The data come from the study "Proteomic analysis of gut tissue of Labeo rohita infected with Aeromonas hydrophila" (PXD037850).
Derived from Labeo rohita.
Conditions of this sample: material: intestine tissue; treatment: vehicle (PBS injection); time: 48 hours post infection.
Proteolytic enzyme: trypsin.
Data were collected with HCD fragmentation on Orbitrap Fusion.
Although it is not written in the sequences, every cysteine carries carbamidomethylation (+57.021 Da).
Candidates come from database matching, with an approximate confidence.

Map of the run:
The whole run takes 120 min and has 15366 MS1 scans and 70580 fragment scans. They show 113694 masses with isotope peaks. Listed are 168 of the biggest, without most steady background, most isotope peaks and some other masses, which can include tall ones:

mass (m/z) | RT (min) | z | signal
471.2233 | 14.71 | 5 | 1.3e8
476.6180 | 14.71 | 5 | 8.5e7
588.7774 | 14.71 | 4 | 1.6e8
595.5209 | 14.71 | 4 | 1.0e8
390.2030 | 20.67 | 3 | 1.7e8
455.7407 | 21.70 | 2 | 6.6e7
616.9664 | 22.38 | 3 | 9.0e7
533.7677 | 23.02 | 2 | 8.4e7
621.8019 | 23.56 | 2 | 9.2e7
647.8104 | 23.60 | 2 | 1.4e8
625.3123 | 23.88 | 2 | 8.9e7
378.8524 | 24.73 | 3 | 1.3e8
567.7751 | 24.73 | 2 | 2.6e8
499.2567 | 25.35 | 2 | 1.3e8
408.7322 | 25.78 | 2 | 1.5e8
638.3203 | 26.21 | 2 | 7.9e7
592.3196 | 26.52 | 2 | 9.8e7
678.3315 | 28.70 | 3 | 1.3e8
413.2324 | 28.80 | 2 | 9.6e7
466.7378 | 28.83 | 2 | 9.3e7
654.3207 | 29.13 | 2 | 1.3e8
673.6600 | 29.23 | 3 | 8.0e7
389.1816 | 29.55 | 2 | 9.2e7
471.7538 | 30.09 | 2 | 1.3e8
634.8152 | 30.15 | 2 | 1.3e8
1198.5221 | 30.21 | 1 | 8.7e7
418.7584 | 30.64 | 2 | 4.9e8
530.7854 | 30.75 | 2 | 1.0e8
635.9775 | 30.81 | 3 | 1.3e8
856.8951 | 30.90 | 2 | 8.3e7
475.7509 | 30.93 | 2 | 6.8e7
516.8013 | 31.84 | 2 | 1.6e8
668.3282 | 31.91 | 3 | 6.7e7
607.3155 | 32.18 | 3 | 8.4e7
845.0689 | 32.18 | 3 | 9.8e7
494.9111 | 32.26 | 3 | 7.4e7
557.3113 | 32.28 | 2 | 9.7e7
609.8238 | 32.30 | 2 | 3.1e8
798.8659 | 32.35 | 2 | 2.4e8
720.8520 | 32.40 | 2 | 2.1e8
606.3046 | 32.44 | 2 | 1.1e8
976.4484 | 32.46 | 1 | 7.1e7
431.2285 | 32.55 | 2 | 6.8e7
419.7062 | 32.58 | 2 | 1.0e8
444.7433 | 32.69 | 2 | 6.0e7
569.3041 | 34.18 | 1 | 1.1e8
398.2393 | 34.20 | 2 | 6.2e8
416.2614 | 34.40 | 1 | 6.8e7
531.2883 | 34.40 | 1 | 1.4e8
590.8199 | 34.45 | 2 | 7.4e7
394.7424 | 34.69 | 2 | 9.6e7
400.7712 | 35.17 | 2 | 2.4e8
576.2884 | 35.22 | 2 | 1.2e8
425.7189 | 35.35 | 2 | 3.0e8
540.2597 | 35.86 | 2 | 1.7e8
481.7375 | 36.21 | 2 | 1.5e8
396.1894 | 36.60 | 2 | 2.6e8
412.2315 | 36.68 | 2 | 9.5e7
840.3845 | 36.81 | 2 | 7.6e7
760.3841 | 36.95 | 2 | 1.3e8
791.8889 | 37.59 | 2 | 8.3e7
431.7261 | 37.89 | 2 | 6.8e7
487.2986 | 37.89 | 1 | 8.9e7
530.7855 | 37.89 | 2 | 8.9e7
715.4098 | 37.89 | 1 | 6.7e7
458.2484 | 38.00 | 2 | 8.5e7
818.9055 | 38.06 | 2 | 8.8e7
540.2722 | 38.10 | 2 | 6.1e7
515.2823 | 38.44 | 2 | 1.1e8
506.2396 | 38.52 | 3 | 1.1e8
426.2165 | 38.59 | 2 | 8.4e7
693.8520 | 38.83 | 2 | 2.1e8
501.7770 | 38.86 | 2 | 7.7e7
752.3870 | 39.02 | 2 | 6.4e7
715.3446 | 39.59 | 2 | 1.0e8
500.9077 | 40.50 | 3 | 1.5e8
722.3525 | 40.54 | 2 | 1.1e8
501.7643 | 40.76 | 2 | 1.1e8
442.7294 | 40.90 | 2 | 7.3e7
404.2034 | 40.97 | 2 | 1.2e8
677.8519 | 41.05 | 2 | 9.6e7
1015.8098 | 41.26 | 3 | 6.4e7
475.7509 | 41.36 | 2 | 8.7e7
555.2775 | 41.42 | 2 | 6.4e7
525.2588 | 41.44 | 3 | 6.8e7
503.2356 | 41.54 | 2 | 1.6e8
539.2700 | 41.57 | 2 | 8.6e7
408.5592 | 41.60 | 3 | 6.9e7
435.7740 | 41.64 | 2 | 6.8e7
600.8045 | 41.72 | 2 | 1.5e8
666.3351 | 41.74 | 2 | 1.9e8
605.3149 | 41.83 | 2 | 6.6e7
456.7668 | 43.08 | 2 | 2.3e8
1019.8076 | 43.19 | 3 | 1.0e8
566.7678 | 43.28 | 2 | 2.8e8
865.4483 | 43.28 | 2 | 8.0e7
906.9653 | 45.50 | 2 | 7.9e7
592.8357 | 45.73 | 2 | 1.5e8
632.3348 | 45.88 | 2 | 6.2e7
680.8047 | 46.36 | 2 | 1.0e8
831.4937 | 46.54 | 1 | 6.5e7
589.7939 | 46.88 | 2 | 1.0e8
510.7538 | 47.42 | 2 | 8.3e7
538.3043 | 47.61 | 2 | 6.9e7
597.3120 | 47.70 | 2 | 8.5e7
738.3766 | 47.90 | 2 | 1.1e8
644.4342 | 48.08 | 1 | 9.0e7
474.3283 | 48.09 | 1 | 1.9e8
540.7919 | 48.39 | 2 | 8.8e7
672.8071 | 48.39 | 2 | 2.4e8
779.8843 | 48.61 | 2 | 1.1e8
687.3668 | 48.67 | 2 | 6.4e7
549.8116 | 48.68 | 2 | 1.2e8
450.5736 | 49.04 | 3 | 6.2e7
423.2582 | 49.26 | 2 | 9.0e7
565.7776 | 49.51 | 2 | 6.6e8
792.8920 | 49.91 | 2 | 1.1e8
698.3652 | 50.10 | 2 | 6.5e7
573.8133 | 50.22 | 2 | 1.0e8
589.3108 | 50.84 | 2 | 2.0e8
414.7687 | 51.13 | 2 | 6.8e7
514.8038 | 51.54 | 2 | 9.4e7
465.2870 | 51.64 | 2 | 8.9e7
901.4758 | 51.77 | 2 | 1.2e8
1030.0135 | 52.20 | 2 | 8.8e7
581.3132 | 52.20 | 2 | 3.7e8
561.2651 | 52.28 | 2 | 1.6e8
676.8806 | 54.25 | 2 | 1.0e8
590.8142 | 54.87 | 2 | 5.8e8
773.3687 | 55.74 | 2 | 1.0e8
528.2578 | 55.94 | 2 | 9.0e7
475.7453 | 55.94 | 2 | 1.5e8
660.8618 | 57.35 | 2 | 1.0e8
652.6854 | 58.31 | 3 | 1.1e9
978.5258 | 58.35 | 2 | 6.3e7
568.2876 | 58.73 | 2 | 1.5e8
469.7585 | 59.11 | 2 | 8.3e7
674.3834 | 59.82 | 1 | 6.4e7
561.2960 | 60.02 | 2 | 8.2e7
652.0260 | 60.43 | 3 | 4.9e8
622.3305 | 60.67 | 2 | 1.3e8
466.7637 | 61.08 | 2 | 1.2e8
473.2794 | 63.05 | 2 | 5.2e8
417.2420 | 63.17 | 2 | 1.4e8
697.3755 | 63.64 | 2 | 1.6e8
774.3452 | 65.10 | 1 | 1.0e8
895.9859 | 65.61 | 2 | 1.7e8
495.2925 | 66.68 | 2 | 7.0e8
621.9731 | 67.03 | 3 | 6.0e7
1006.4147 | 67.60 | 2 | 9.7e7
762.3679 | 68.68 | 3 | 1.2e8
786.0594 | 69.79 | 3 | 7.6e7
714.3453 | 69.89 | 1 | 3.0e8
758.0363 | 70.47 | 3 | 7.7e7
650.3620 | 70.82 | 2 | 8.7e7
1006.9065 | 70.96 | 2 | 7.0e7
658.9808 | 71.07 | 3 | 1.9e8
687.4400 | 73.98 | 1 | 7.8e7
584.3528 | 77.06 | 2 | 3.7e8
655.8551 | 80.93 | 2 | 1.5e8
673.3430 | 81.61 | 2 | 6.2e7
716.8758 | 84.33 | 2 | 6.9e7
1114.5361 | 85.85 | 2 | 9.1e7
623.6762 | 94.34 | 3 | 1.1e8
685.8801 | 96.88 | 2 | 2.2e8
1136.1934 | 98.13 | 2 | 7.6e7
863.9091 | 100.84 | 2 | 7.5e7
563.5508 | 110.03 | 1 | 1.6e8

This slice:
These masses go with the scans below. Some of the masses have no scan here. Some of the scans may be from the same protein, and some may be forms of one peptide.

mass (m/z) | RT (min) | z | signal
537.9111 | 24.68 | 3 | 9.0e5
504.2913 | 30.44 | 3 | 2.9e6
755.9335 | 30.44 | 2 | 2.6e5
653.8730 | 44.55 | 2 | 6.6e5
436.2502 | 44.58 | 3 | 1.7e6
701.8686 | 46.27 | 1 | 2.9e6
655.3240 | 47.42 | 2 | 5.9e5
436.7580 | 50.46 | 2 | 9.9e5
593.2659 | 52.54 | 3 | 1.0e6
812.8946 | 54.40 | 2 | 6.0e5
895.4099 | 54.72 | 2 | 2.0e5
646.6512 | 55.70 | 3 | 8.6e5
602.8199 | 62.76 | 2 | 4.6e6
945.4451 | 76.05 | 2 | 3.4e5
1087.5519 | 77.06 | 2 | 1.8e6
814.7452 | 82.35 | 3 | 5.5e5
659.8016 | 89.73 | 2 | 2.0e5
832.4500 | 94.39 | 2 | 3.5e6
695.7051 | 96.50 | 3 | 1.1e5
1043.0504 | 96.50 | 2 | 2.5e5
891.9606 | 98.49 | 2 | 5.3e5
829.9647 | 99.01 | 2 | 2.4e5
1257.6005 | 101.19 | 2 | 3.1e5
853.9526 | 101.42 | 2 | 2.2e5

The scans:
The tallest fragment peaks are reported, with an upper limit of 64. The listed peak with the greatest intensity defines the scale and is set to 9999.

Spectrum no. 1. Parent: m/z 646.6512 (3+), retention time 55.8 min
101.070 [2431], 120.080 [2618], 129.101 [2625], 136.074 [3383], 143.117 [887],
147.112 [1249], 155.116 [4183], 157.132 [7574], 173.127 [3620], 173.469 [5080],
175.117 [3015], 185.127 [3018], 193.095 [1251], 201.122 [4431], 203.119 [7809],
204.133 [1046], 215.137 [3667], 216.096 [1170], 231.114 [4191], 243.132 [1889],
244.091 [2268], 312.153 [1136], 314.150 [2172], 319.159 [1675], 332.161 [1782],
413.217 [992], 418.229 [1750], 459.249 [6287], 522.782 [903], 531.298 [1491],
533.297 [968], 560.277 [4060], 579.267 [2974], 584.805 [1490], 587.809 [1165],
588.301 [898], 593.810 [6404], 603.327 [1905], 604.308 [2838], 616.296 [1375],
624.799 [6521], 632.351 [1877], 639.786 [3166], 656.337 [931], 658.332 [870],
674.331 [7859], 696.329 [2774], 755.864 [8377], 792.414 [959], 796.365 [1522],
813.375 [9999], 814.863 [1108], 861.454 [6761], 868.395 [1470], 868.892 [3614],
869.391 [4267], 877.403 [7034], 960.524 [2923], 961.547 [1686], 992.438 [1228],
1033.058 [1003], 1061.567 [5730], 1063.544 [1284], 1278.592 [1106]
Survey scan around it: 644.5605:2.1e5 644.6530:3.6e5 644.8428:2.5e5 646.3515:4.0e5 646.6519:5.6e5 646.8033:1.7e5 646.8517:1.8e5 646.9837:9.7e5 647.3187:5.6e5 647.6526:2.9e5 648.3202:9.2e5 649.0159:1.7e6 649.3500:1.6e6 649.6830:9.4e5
Annotation: [(175.117, "y1"), (603.327, "y5"), (459.249, "y8²⁺"), (560.277, "y10²⁺"), (624.799, "y11²⁺"), (674.331, "y12²⁺"), (755.864, "y13²⁺"), (813.375, "y14²⁺"), (877.403, "y15²⁺"), (185.127, "b2"), (868.395, "y15-H2O²⁺"), (868.892, "y15-NH3²⁺"), (157.132, "a2"), (101.070, "immonium Q"), (136.074, "immonium Y"), (869.391, "y15-NH3²⁺ isotope")]
Best hit: ALQDYVESDGTRPMVTR
Match confidence: almost certain
From: PDZ and LIM domain protein 3 (H4Q32_020788, A0ABQ8M1J3)
Another precursor seems to contribute: VMTVTQTLVDGK/2 at m/z 646.35, with y1 147.112, y2 204.133, b2 231.114, y3 319.159, b3 332.161, y4 418.229, y6 632.351, y8 861.454, y9 960.524, y10 1061.567

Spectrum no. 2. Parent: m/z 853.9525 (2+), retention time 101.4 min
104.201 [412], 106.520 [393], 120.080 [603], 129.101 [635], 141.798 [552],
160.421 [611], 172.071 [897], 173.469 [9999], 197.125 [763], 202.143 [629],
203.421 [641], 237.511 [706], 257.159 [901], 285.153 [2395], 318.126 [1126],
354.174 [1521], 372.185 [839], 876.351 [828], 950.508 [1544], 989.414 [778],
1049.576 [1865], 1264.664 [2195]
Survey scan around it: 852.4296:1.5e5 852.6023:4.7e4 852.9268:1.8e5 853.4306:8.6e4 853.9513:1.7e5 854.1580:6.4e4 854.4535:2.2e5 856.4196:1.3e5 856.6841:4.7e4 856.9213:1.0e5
Annotation: [(950.508, "y8"), (1049.576, "y9"), (1264.664, "y11"), (172.071, "b2"), (285.153, "b3"), (372.185, "b4"), (129.101, "y1-H2O"), (354.174, "b4-H2O"), (257.159, "a3"), (120.080, "immonium F")]
Best hit: (carb)-AGLSASQVEEFLTLAK
Match confidence: less likely
From: Glutathione S-transferase kappa (ROHU_016791, A0A498NIZ5), if the peptide is right

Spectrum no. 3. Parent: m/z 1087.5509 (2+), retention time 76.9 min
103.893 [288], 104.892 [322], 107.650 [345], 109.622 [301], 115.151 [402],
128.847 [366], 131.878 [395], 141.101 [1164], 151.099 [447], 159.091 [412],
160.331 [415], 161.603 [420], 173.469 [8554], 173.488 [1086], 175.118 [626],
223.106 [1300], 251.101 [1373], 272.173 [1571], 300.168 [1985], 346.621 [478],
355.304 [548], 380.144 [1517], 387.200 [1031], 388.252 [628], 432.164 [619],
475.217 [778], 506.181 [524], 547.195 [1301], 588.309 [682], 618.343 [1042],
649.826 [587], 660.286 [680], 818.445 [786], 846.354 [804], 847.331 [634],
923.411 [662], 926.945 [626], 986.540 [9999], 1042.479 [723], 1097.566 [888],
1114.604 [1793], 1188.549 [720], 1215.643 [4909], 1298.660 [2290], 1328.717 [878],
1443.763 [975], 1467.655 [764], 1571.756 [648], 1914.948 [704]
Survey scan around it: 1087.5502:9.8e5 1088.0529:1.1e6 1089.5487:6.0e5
Annotation: [(388.252, "y4"), (618.343, "y6"), (818.445, "y8"), (986.540, "y10"), (1114.604, "y11"), (1215.643, "y12"), (1328.717, "y13"), (1443.763, "y14"), (300.168, "b2"), (387.200, "b3"), (846.354, "b7"), (1188.549, "b10"), (1097.566, "y11-NH3"), (1042.479, "b9-H2O"), (272.173, "a2"), (159.091, "immonium W")]
Best hit: IWSTDQDITQPASLTEAGLK
Match confidence: highly likely
From: Glutathione S-transferase kappa (ROHU_016791, A0A498NIZ5)

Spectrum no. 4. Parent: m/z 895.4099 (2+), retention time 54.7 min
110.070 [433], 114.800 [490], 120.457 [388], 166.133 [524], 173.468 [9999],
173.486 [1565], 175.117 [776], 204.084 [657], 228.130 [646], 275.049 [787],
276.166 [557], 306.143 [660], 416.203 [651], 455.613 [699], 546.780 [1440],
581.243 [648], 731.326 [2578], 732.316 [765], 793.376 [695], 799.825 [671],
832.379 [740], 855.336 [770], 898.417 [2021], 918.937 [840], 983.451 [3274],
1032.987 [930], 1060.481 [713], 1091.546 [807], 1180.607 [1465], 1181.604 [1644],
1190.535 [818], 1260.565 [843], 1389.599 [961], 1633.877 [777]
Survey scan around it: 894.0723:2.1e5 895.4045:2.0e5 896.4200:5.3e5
Annotation: [(175.117, "y1"), (276.166, "y2"), (731.326, "y6"), (832.379, "y7"), (1060.481, "y9"), (1260.565, "y11"), (1389.599, "y12")]
Best hit: ELSAEAEDLTPQDDTR
Match confidence: highly likely
From: Osteoclast-stimulating factor 1 (ROHU_027109, A0A498MIB9)

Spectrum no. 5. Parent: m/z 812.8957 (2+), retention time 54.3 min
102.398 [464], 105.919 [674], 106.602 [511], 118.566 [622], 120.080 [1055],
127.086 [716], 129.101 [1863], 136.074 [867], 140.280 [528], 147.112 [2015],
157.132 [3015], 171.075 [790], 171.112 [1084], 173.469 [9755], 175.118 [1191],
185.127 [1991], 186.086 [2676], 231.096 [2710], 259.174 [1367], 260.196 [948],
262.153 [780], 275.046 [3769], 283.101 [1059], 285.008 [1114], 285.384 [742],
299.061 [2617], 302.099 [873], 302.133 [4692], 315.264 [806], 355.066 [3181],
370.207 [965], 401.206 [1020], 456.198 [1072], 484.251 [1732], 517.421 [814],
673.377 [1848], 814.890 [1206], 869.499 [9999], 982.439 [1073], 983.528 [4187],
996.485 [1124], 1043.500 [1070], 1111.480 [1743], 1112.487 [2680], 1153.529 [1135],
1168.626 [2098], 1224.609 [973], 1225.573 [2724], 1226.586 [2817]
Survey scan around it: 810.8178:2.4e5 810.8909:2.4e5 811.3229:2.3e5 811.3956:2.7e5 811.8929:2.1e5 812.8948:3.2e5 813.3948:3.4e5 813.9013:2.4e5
Annotation: [(175.118, "y1"), (1111.480, "y10"), (1224.609, "y11"), (231.096, "b2"), (302.133, "b3"), (401.206, "b4"), (136.074, "immonium Y")]
Best hit: TEAVIEDNSGYGITR
Match confidence: highly likely
From: Calpain-1 catalytic subunit-like protein (ROHU_007685, A0A498MIG2)

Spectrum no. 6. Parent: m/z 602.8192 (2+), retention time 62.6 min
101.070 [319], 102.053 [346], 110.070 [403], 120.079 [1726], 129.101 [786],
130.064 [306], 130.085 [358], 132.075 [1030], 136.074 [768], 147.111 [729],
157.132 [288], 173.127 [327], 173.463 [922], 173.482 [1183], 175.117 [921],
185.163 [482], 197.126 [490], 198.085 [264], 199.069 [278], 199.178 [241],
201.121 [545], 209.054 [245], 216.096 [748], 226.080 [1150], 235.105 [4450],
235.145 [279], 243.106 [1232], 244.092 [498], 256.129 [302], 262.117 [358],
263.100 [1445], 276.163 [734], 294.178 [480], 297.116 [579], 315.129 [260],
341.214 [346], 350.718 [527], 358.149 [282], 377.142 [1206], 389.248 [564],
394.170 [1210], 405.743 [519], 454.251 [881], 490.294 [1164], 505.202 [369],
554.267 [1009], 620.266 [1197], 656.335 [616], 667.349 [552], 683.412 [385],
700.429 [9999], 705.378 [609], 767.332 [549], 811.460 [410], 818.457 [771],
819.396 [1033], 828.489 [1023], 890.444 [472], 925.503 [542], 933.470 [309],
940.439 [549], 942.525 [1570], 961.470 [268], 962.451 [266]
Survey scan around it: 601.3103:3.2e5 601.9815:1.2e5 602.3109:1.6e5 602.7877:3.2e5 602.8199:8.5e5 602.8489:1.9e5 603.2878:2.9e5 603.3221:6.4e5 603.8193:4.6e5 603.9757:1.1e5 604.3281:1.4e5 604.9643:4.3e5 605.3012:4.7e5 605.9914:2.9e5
Annotation: [(175.117, "y1"), (276.163, "y2"), (389.248, "y3"), (490.294, "y4"), (700.429, "y6"), (350.718, "y6²⁺"), (828.489, "y7"), (942.525, "y8"), (263.100, "b2"), (377.142, "b3"), (505.202, "b4"), (811.460, "y7-NH3"), (405.743, "y7-H2O²⁺"), (925.503, "y8-NH3"), (235.105, "a2"), (243.106, "int NQ"), (262.117, "int FN"), (101.070, "immonium Q"), (120.079, "immonium F")]
Best hit: DFNQPLTITR
Match confidence: almost certain
From: PDZ and LIM domain protein 3 (H4Q32_020788, A0ABQ8M1J3)

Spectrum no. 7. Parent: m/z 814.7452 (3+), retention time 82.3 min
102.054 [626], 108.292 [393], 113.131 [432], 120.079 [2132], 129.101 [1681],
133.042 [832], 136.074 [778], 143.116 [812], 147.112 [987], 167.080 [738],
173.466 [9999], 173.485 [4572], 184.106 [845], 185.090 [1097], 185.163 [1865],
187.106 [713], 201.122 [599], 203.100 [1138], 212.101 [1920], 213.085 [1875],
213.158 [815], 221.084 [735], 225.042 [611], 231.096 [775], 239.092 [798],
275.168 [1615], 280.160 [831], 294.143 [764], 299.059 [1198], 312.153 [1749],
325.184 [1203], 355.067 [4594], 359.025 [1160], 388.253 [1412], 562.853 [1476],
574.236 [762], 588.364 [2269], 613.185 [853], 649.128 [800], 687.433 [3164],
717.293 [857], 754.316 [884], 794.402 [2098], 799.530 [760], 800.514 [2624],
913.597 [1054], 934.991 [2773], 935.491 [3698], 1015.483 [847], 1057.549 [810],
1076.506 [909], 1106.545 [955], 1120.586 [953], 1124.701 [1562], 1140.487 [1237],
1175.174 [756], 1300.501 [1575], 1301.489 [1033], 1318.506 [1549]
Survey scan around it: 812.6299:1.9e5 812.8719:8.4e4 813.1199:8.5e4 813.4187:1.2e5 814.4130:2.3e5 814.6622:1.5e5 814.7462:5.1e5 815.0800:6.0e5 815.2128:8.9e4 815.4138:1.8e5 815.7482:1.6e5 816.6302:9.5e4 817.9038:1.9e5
Annotation: [(147.112, "y1"), (275.168, "y2"), (388.253, "y3"), (588.364, "y5"), (687.433, "y6"), (800.514, "y7"), (913.597, "y8"), (1124.701, "y10"), (562.853, "y10²⁺"), (934.991, "y16²⁺"), (1106.545, "y19²⁺"), (231.096, "b2"), (574.236, "b5"), (1318.506, "b11"), (129.101, "y1-H2O"), (213.085, "b2-H2O"), (312.153, "b3-H2O"), (1140.487, "b10-H2O"), (1300.501, "b11-H2O"), (1301.489, "b11-NH3"), (102.054, "a1"), (203.100, "a2"), (325.184, "int PNL"), (133.042, "immonium C(cam)"), (935.491, "y16²⁺ isotope")]
Best hit: ETVEDPRDESCPNLLVSLIQK
Match confidence: almost certain
From: Calpain-1 catalytic subunit-like protein (ROHU_007685, A0A498MIG2)

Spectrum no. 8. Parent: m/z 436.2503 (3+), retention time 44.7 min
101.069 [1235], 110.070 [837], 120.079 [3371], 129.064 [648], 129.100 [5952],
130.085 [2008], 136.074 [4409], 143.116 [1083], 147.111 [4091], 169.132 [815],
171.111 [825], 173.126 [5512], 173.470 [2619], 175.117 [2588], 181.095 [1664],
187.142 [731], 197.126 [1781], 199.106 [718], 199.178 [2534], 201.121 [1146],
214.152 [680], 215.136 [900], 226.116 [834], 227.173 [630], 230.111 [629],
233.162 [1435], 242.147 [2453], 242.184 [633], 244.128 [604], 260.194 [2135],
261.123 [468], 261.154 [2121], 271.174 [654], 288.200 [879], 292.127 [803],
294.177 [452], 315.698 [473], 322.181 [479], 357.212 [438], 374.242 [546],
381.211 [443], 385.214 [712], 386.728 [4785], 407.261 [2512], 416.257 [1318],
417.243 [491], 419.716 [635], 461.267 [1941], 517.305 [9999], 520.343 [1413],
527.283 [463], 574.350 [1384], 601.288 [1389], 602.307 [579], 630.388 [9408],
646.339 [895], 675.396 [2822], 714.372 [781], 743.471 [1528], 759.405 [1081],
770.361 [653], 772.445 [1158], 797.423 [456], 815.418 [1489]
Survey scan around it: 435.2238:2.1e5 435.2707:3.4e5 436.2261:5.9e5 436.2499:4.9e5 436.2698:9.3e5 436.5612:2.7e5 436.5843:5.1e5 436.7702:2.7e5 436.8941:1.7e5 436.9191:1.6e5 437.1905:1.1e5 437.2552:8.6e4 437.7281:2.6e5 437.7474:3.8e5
Annotation: [(147.111, "y1"), (260.194, "y2"), (407.261, "y3"), (520.343, "y4"), (242.184, "b2"), (357.212, "b3"), (129.100, "y1-H2O"), (130.085, "y1-NH3"), (770.361, "b7-NH3"), (101.069, "immonium Q"), (120.079, "immonium F")]
Best hit: IKDSTNQLFLK
Match confidence: almost certain
From: PDZ and LIM domain protein 3 (H4Q32_020788, A0ABQ8M1J3)

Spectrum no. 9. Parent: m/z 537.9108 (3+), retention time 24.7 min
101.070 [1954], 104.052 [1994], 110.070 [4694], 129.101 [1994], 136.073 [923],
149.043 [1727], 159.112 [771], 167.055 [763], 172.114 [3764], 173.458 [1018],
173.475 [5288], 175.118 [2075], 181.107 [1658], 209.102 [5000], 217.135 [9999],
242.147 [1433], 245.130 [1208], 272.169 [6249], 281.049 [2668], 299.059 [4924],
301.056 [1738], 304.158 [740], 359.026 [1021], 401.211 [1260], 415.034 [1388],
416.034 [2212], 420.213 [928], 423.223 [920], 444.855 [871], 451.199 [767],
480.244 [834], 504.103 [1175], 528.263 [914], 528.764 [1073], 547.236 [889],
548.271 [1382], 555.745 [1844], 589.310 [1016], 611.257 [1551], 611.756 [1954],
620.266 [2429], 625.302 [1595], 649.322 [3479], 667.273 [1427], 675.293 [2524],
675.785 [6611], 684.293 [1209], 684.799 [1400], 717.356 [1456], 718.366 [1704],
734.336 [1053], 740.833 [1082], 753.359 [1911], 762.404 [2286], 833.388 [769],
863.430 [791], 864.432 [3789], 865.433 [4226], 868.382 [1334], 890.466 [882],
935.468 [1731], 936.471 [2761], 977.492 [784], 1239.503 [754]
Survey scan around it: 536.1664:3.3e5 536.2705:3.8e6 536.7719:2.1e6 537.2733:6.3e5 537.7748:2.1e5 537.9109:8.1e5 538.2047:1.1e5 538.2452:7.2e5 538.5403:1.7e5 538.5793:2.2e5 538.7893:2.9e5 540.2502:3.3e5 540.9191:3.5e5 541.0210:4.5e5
Annotation: [(175.118, "y1"), (272.169, "y2"), (401.211, "y3"), (625.302, "y5"), (753.359, "y6"), (868.382, "y7"), (555.745, "y9²⁺"), (620.266, "y10²⁺"), (684.293, "y11²⁺"), (740.833, "y12²⁺"), (245.130, "b2"), (547.236, "y9-NH3²⁺"), (611.257, "y10-H2O²⁺"), (611.756, "y10-NH3²⁺"), (675.293, "y11-H2O²⁺"), (675.785, "y11-NH3²⁺"), (217.135, "a2"), (101.070, "immonium Q"), (104.052, "immonium M"), (110.070, "immonium H"), (684.799, "y11²⁺ isotope")]
Best hit: MLQENQDQSHEPR
Match confidence: almost certain
From: PDZ and LIM domain protein 3 (H4Q32_020788, A0ABQ8M1J3)

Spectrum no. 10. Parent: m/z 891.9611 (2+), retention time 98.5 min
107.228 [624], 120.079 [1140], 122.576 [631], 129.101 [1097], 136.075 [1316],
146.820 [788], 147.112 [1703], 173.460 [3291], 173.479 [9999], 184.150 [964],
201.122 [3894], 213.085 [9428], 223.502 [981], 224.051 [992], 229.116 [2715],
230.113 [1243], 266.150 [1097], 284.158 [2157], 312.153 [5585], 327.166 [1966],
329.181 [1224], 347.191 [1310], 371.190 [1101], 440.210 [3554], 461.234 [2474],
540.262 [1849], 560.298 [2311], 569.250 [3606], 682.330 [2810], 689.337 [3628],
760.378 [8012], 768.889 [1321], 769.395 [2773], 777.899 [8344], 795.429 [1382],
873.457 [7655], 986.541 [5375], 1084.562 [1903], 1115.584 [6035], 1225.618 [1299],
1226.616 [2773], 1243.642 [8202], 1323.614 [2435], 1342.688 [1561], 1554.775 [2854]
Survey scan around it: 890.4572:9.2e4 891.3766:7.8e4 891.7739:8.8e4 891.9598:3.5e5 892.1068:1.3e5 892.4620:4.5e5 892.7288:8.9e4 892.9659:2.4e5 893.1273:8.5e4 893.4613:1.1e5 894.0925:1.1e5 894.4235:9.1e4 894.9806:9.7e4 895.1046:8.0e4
Annotation: [(147.112, "y1"), (347.191, "y3"), (461.234, "y4"), (560.298, "y5"), (689.337, "y6"), (760.378, "y7"), (873.457, "y8"), (986.541, "y9"), (1115.584, "y10"), (1243.642, "y11"), (1554.775, "y14"), (777.899, "y14²⁺"), (229.116, "b2"), (540.262, "b5"), (129.101, "y1-H2O"), (329.181, "y3-H2O"), (1225.618, "y11-H2O"), (1226.616, "y11-NH3"), (768.889, "y14-H2O²⁺"), (201.122, "a2"), (213.085, "int PD"), (312.153, "int PDV"), (371.190, "int QEL"), (440.210, "int PDVQ"), (569.250, "int PDVQE"), (682.330, "int PDVQEL")]
Best hit: DLPDVQELIAEVNAEK
Match confidence: almost certain
From: Signal recognition particle subunit SRP68 (H4Q32_011990, A0ABQ8MKS7)

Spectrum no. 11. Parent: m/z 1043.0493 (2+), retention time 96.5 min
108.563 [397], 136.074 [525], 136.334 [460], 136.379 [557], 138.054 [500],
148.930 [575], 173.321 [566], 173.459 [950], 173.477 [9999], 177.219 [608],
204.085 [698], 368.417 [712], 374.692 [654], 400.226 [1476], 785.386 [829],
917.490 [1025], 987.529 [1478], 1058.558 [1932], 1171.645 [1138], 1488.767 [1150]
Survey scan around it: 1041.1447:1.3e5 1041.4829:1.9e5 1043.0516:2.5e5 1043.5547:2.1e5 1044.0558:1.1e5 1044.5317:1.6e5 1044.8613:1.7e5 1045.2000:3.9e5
Annotation: [(400.226, "y3"), (987.529, "y9"), (1058.558, "y10"), (1171.645, "y11"), (1488.767, "y14"), (785.386, "b8")]
Best hit: GLPSEITSEIAAGFAQLPQR
Match confidence: highly likely
From: UDP-glucuronosyltransferase 2A2 (H4Q32_019937, A0ABQ8LDK3)

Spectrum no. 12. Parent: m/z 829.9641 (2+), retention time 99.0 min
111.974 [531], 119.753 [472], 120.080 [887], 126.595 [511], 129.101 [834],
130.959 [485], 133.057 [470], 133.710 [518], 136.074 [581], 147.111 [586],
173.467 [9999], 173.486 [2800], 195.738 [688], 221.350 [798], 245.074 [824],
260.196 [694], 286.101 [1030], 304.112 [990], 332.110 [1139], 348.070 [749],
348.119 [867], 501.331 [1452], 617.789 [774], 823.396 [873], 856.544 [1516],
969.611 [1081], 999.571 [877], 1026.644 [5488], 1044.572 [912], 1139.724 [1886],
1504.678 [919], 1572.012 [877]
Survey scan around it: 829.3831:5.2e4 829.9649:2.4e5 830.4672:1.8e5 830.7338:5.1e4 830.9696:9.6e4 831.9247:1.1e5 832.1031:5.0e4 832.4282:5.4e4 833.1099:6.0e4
Annotation: [(147.111, "y1"), (260.196, "y2"), (501.331, "y4"), (856.544, "y7"), (969.611, "y8"), (1026.644, "y9"), (1139.724, "y10"), (304.112, "b3"), (129.101, "y1-H2O"), (286.101, "b3-H2O")]
Best hit: STDESLGLEILQIIK
Match confidence: almost certain
From: Signal recognition particle subunit SRP68 (H4Q32_011990, A0ABQ8MKS7)

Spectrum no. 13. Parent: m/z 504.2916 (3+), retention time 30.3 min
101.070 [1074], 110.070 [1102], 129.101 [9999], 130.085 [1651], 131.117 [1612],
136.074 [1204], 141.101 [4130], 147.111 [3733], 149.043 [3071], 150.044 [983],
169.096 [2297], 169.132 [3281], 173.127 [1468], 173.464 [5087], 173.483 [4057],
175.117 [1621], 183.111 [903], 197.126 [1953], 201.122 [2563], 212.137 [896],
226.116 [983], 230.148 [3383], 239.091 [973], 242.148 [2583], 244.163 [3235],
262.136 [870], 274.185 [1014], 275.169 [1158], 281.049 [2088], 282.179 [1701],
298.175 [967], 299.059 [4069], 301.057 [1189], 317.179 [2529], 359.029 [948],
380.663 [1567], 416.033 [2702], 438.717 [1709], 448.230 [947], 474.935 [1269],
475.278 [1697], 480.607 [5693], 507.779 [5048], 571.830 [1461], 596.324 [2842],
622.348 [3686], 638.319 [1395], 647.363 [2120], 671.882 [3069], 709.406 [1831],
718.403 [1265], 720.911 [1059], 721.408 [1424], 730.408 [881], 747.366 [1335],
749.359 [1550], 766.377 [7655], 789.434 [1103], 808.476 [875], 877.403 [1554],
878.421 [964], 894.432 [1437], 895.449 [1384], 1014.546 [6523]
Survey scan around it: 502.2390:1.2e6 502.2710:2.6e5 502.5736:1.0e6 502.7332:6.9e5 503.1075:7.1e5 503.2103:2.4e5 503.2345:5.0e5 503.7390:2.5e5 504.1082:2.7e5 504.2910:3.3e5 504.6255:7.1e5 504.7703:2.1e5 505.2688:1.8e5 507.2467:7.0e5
Annotation: [(147.111, "y1"), (275.169, "y2"), (475.278, "y4"), (647.363, "y6"), (718.403, "y7"), (789.434, "y8"), (1014.546, "y10"), (507.779, "y10²⁺"), (571.830, "y11²⁺"), (622.348, "y12²⁺"), (671.882, "y13²⁺"), (480.607, "y14³⁺"), (169.096, "b2"), (129.101, "y1-H2O"), (130.085, "y1-NH3"), (141.101, "a2"), (298.175, "int PVT"), (101.070, "immonium Q")]
Best hit: APVTKPQAATASLQK
Match confidence: almost certain
From: PDZ and LIM domain protein 3 (H4Q32_020788, A0ABQ8M1J3)

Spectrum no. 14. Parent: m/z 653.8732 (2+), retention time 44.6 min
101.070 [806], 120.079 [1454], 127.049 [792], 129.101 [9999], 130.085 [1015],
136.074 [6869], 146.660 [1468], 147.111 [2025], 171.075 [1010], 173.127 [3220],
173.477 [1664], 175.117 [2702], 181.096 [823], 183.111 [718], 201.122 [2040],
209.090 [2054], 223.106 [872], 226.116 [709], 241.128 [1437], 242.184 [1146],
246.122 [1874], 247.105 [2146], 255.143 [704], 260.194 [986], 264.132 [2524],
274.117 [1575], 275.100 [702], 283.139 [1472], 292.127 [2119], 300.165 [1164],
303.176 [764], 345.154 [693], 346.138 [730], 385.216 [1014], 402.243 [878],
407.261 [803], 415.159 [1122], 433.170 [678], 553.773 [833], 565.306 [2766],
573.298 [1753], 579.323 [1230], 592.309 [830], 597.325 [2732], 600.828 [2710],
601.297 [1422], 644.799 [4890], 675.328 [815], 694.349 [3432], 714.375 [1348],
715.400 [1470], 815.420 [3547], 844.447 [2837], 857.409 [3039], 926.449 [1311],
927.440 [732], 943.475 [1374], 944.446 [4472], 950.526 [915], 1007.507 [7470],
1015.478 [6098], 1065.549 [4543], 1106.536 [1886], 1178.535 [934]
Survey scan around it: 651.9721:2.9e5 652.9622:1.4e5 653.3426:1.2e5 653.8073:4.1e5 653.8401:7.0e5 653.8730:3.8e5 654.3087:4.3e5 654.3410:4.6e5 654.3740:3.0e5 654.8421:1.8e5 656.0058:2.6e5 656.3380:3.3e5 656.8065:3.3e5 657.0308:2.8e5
The same neutral mass as scan 8, in a different charge state and at about the same time. The peaks in common include scan 8's b2, y1, y2 and y3.
Annotation: [(147.111, "y1"), (260.194, "y2"), (407.261, "y3"), (950.526, "y8"), (1065.549, "y9"), (597.325, "y10²⁺"), (242.184, "b2"), (129.101, "y1-H2O"), (130.085, "y1-NH3"), (101.070, "immonium Q"), (120.079, "immonium F")]
Best hit: IKDSTNQLFLK
Match confidence: highly likely
From: PDZ and LIM domain protein 3 (H4Q32_020788, A0ABQ8M1J3)
Another precursor seems to contribute: QYASYEYVQR/2 at m/z 653.81, with y1 175.117, b2 292.127, y2 303.176, y3 402.243, y4 565.306, y5 694.349, y6 857.409, y8 1015.478, y9 1178.535

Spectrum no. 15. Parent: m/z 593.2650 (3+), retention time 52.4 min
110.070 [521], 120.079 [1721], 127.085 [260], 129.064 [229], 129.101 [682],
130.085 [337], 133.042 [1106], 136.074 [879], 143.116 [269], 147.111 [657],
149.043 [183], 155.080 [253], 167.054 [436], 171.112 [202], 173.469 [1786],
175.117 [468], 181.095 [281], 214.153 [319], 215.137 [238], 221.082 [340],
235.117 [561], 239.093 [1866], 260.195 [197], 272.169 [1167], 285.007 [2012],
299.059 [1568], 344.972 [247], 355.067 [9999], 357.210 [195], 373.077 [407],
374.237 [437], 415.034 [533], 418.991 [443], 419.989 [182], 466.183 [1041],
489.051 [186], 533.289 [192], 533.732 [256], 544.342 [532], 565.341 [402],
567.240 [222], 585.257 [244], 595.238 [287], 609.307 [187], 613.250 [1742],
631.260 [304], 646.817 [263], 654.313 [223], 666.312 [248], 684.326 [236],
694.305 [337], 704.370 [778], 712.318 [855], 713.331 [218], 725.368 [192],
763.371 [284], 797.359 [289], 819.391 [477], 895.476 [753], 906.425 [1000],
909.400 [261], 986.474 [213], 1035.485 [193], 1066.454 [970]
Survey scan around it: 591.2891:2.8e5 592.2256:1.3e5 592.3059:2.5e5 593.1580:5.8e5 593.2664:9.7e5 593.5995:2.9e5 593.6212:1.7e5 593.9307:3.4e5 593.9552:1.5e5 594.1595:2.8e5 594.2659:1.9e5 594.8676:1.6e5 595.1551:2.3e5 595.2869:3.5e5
Annotation: [(147.111, "y1"), (260.195, "y2"), (374.237, "y3"), (544.342, "y5"), (704.370, "y6"), (819.391, "y7"), (906.425, "y8"), (1066.454, "y9"), (533.732, "y9²⁺"), (235.117, "b2"), (466.183, "b4"), (613.250, "b5"), (712.318, "b6"), (129.101, "y1-H2O"), (130.085, "y1-NH3"), (357.210, "y3-NH3"), (595.238, "b5-H2O"), (694.305, "b6-H2O"), (585.257, "a5"), (684.326, "a6"), (110.070, "immonium H"), (120.079, "immonium F"), (133.042, "immonium C(cam)")]
Best hit: HPACFVCSDCGLNLK
Match confidence: almost certain
From: PDZ and LIM domain protein 3 (H4Q32_020788, A0ABQ8M1J3)

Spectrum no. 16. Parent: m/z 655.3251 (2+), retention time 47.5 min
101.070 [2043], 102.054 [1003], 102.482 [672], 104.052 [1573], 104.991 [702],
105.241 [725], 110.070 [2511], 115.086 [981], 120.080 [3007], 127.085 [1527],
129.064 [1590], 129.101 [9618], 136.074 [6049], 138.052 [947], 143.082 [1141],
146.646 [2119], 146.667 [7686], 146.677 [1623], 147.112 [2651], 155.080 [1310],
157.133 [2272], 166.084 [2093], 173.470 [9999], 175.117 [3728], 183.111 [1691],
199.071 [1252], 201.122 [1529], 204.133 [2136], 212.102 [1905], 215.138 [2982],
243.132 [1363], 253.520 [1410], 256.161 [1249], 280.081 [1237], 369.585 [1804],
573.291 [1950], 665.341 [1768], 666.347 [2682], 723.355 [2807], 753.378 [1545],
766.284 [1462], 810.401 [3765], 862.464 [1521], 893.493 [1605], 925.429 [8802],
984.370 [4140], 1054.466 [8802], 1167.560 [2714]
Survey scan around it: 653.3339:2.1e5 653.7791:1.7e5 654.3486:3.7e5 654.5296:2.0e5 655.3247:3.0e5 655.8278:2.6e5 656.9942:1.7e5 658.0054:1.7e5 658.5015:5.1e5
Annotation: [(175.117, "y1"), (666.347, "y6"), (753.378, "y7"), (810.401, "y8"), (925.429, "y9"), (1054.466, "y10"), (1167.560, "y11"), (143.082, "b2"), (256.161, "b3"), (115.086, "a2"), (102.054, "immonium E"), (136.074, "immonium Y")]
Best hit: AAIEDGSGYGITR
Match confidence: almost certain
From: Calpain-1 catalytic subunit-like protein (ROHU_007685, A0A498MIG2)

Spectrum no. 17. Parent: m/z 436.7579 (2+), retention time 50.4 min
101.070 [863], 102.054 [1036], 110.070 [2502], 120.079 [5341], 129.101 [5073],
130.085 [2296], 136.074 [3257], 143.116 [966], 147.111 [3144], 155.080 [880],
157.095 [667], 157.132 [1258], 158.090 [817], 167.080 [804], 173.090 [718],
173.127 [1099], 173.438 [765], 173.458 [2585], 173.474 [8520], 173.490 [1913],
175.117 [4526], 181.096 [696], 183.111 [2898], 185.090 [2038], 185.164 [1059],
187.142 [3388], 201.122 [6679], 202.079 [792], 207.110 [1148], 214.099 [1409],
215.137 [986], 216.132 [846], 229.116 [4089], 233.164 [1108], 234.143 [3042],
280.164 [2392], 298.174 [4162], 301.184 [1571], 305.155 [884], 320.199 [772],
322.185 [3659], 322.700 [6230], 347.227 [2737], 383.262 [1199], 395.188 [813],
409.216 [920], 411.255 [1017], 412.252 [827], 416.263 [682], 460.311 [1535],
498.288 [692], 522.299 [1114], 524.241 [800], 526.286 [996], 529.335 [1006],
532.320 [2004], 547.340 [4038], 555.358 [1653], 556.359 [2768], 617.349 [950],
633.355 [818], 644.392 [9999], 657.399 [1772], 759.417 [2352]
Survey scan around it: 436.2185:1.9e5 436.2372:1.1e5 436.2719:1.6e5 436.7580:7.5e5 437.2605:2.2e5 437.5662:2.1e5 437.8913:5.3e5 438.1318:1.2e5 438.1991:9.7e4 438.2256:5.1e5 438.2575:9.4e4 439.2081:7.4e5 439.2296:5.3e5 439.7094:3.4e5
Annotation: [(147.111, "y1"), (234.143, "y2"), (347.227, "y3"), (460.311, "y4"), (547.340, "y5"), (644.392, "y6"), (322.700, "y6²⁺"), (759.417, "y7"), (229.116, "b2"), (526.286, "b5"), (129.101, "y1-H2O"), (130.085, "y1-NH3"), (216.132, "y2-H2O"), (529.335, "y5-H2O"), (395.188, "b4-H2O"), (201.122, "a2"), (298.174, "a3"), (498.288, "a5"), (411.255, "int PSLL")]
Best hit: IDPSLLSK
Match confidence: almost certain
From: Signal recognition particle subunit SRP68 (H4Q32_011990, A0ABQ8MKS7)

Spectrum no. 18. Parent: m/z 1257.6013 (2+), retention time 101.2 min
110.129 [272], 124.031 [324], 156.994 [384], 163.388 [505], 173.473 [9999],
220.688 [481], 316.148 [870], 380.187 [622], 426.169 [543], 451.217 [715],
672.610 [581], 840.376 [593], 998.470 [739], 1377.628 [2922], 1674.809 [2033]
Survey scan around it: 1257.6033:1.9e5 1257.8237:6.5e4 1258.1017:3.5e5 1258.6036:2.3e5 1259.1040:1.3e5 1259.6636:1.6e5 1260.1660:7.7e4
Annotation: [(998.470, "y8"), (1377.628, "y12"), (1674.809, "y15"), (316.148, "b3"), (840.376, "b7")]
Best hit: LSDYFDVPLSPPANPFEAMFEK
Match confidence: about even
From: Glutathione S-transferase kappa (ROHU_016791, A0A498NIZ5), if the peptide is right

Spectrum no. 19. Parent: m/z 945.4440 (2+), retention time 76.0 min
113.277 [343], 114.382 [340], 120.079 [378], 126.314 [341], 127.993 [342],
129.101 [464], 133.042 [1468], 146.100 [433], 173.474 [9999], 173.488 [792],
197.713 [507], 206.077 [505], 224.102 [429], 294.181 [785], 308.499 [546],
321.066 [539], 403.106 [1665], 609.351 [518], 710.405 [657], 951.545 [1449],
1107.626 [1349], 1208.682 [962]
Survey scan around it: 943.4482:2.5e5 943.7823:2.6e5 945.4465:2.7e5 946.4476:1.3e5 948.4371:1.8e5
Annotation: [(294.181, "y2"), (609.351, "y5"), (710.405, "y6"), (951.545, "y8"), (1107.626, "y10"), (1208.682, "y11"), (129.101, "y1-H2O"), (403.106, "b3-H2O"), (120.079, "immonium F"), (133.042, "immonium C(cam)")]
Best hit: EMCCTTGVLQTTTLFK
Match confidence: highly likely
From: Aspartyl aminopeptidase (ROHU_036041, A0A498NP43)

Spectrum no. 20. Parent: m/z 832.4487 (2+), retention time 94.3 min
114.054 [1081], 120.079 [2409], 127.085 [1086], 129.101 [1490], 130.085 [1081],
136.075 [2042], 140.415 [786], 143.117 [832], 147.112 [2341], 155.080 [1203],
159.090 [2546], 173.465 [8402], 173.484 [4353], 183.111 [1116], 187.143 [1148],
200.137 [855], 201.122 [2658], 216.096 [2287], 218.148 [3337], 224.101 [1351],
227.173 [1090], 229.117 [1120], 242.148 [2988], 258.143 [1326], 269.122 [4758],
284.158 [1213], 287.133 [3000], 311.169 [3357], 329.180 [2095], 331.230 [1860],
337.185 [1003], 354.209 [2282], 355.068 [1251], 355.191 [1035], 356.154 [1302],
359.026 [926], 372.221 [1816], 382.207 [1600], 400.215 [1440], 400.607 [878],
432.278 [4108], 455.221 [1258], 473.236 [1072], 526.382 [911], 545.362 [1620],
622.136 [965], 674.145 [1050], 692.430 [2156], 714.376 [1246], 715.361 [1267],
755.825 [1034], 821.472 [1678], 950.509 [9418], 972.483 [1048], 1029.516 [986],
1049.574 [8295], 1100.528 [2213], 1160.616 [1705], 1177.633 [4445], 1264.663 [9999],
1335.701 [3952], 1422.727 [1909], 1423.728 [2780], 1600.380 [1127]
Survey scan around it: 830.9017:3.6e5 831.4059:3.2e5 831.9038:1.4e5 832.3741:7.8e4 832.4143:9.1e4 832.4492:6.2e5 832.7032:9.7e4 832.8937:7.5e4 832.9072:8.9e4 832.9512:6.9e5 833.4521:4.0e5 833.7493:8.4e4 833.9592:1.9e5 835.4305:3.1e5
Annotation: [(147.112, "y1"), (218.148, "y2"), (331.230, "y3"), (432.278, "y4"), (545.362, "y5"), (692.430, "y6"), (821.472, "y7"), (950.509, "y8"), (1049.574, "y9"), (1177.633, "y10"), (1264.663, "y11"), (1335.701, "y12"), (1422.727, "y13"), (242.148, "b3"), (329.180, "b4"), (400.215, "b5"), (714.376, "b8"), (129.101, "y1-H2O"), (130.085, "y1-NH3"), (200.137, "y2-H2O"), (201.122, "y2-NH3"), (1160.616, "y10-NH3"), (311.169, "b4-H2O"), (382.207, "b5-H2O"), (372.221, "a5"), (216.096, "int SQ"), (229.117, "int VE"), (258.143, "int GLS"), (269.122, "int ASQ-H2O"), (287.133, "int ASQ"), (120.079, "immonium F"), (1423.728, "y13 isotope")]
Best hit: AGLSASQVEEFLTLAK
Match confidence: almost certain
From: Glutathione S-transferase kappa (ROHU_016791, A0A498NIZ5)

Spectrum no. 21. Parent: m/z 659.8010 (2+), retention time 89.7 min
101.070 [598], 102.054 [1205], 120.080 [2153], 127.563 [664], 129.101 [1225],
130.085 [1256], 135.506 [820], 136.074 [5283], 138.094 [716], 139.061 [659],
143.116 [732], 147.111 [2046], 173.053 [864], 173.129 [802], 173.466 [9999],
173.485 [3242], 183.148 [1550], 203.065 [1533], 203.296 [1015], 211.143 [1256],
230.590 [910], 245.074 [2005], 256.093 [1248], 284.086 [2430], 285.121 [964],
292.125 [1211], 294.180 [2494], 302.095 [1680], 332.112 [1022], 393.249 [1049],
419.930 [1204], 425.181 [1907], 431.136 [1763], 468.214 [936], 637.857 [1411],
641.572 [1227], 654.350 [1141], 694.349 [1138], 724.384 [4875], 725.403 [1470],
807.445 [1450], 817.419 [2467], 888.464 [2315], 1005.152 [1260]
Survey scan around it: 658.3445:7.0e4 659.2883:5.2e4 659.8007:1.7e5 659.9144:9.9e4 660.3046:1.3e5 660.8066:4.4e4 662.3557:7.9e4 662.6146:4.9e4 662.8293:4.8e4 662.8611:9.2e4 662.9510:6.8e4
Annotation: [(147.111, "y1"), (294.180, "y2"), (393.249, "y3"), (654.350, "y5"), (817.419, "y6"), (888.464, "y7"), (302.095, "b3"), (431.136, "b4"), (129.101, "y1-H2O"), (130.085, "y1-NH3"), (284.086, "b3-H2O"), (425.181, "int YNF"), (102.054, "immonium E"), (120.080, "immonium F"), (136.074, "immonium Y")]
Best hit: (ac)-GSDEAYNFVFK
Match confidence: almost certain
From: Ras-related protein Rab-25 (ROHU_004085, A0A498NRK4)

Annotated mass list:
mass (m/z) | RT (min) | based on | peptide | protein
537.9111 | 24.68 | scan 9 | MLQENQDQSHEPR | PDZ and LIM domain protein 3 (A0ABQ8M1J3)
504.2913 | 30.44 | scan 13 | APVTKPQAATASLQK | PDZ and LIM domain protein 3 (A0ABQ8M1J3)
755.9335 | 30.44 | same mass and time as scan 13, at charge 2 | APVTKPQAATASLQK | PDZ and LIM domain protein 3 (A0ABQ8M1J3)
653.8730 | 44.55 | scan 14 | IKDSTNQLFLK | PDZ and LIM domain protein 3 (A0ABQ8M1J3)
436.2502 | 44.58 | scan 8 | IKDSTNQLFLK | PDZ and LIM domain protein 3 (A0ABQ8M1J3)
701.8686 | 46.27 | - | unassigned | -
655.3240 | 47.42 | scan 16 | AAIEDGSGYGITR | Calpain-1 catalytic subunit-like protein (A0A498MIG2)
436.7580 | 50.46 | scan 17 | IDPSLLSK | Signal recognition particle subunit SRP68 (A0ABQ8MKS7)
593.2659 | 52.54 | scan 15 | HPACFVCSDCGLNLK | PDZ and LIM domain protein 3 (A0ABQ8M1J3)
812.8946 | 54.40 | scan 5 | TEAVIEDNSGYGITR | Calpain-1 catalytic subunit-like protein (A0A498MIG2)
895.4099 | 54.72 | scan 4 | ELSAEAEDLTPQDDTR | Osteoclast-stimulating factor 1 (A0A498MIB9)
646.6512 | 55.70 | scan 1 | ALQDYVESDGTRPMVTR | PDZ and LIM domain protein 3 (A0ABQ8M1J3)
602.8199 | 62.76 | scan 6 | DFNQPLTITR | PDZ and LIM domain protein 3 (A0ABQ8M1J3)
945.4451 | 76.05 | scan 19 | EMCCTTGVLQTTTLFK | Aspartyl aminopeptidase (A0A498NP43)
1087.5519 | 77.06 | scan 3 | IWSTDQDITQPASLTEAGLK | Glutathione S-transferase kappa (A0A498NIZ5)
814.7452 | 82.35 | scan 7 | ETVEDPRDESCPNLLVSLIQK | Calpain-1 catalytic subunit-like protein (A0A498MIG2)
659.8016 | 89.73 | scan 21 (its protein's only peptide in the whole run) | (ac)-GSDEAYNFVFK | Ras-related protein Rab-25 (A0A498NRK4) (rests on one peptide)
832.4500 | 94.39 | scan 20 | AGLSASQVEEFLTLAK | Glutathione S-transferase kappa (A0A498NIZ5)
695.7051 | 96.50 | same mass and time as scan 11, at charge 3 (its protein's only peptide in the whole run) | GLPSEITSEIAAGFAQLPQR | UDP-glucuronosyltransferase 2A2 (A0ABQ8LDK3) (rests on one peptide)
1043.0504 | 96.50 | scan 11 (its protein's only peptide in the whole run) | GLPSEITSEIAAGFAQLPQR | UDP-glucuronosyltransferase 2A2 (A0ABQ8LDK3) (rests on one peptide)
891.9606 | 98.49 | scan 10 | DLPDVQELIAEVNAEK | Signal recognition particle subunit SRP68 (A0ABQ8MKS7)
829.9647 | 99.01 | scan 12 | STDESLGLEILQIIK | Signal recognition particle subunit SRP68 (A0ABQ8MKS7)
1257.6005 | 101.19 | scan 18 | LSDYFDVPLSPPANPFEAMFEK (uncertain) | Glutathione S-transferase kappa (A0A498NIZ5), if the peptide is right
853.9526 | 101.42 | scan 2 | (carb)-AGLSASQVEEFLTLAK (only a guess) | Glutathione S-transferase kappa (A0A498NIZ5), if the peptide is right

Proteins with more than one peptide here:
- Scans 1, 6, 8, 9, 13, 14 and 15: 6 peptides of PDZ and LIM domain protein 3 (H4Q32_020788, A0ABQ8M1J3). These scans cover residues 22-31, 105-115, 285-297, 304-320, 324-338 and 362-376 of its 412 residues.
- Scans 3 and 20: 2 peptides of Glutathione S-transferase kappa (ROHU_016791, A0A498NIZ5). These scans cover residues 126-161 of its 227 residues. Scans 2 and 18 may belong here too.
- Scans 5, 7 and 16: 3 peptides of Calpain-1 catalytic subunit-like protein (ROHU_007685, A0A498MIG2). These scans cover residues 390-410, 498-512 and 1063-1075 of its 1170 residues.
- Scans 10, 12 and 17: 3 peptides of Signal recognition particle subunit SRP68 (H4Q32_011990, A0ABQ8MKS7). These scans cover residues 21-35, 477-492 and 530-537 of its 594 residues.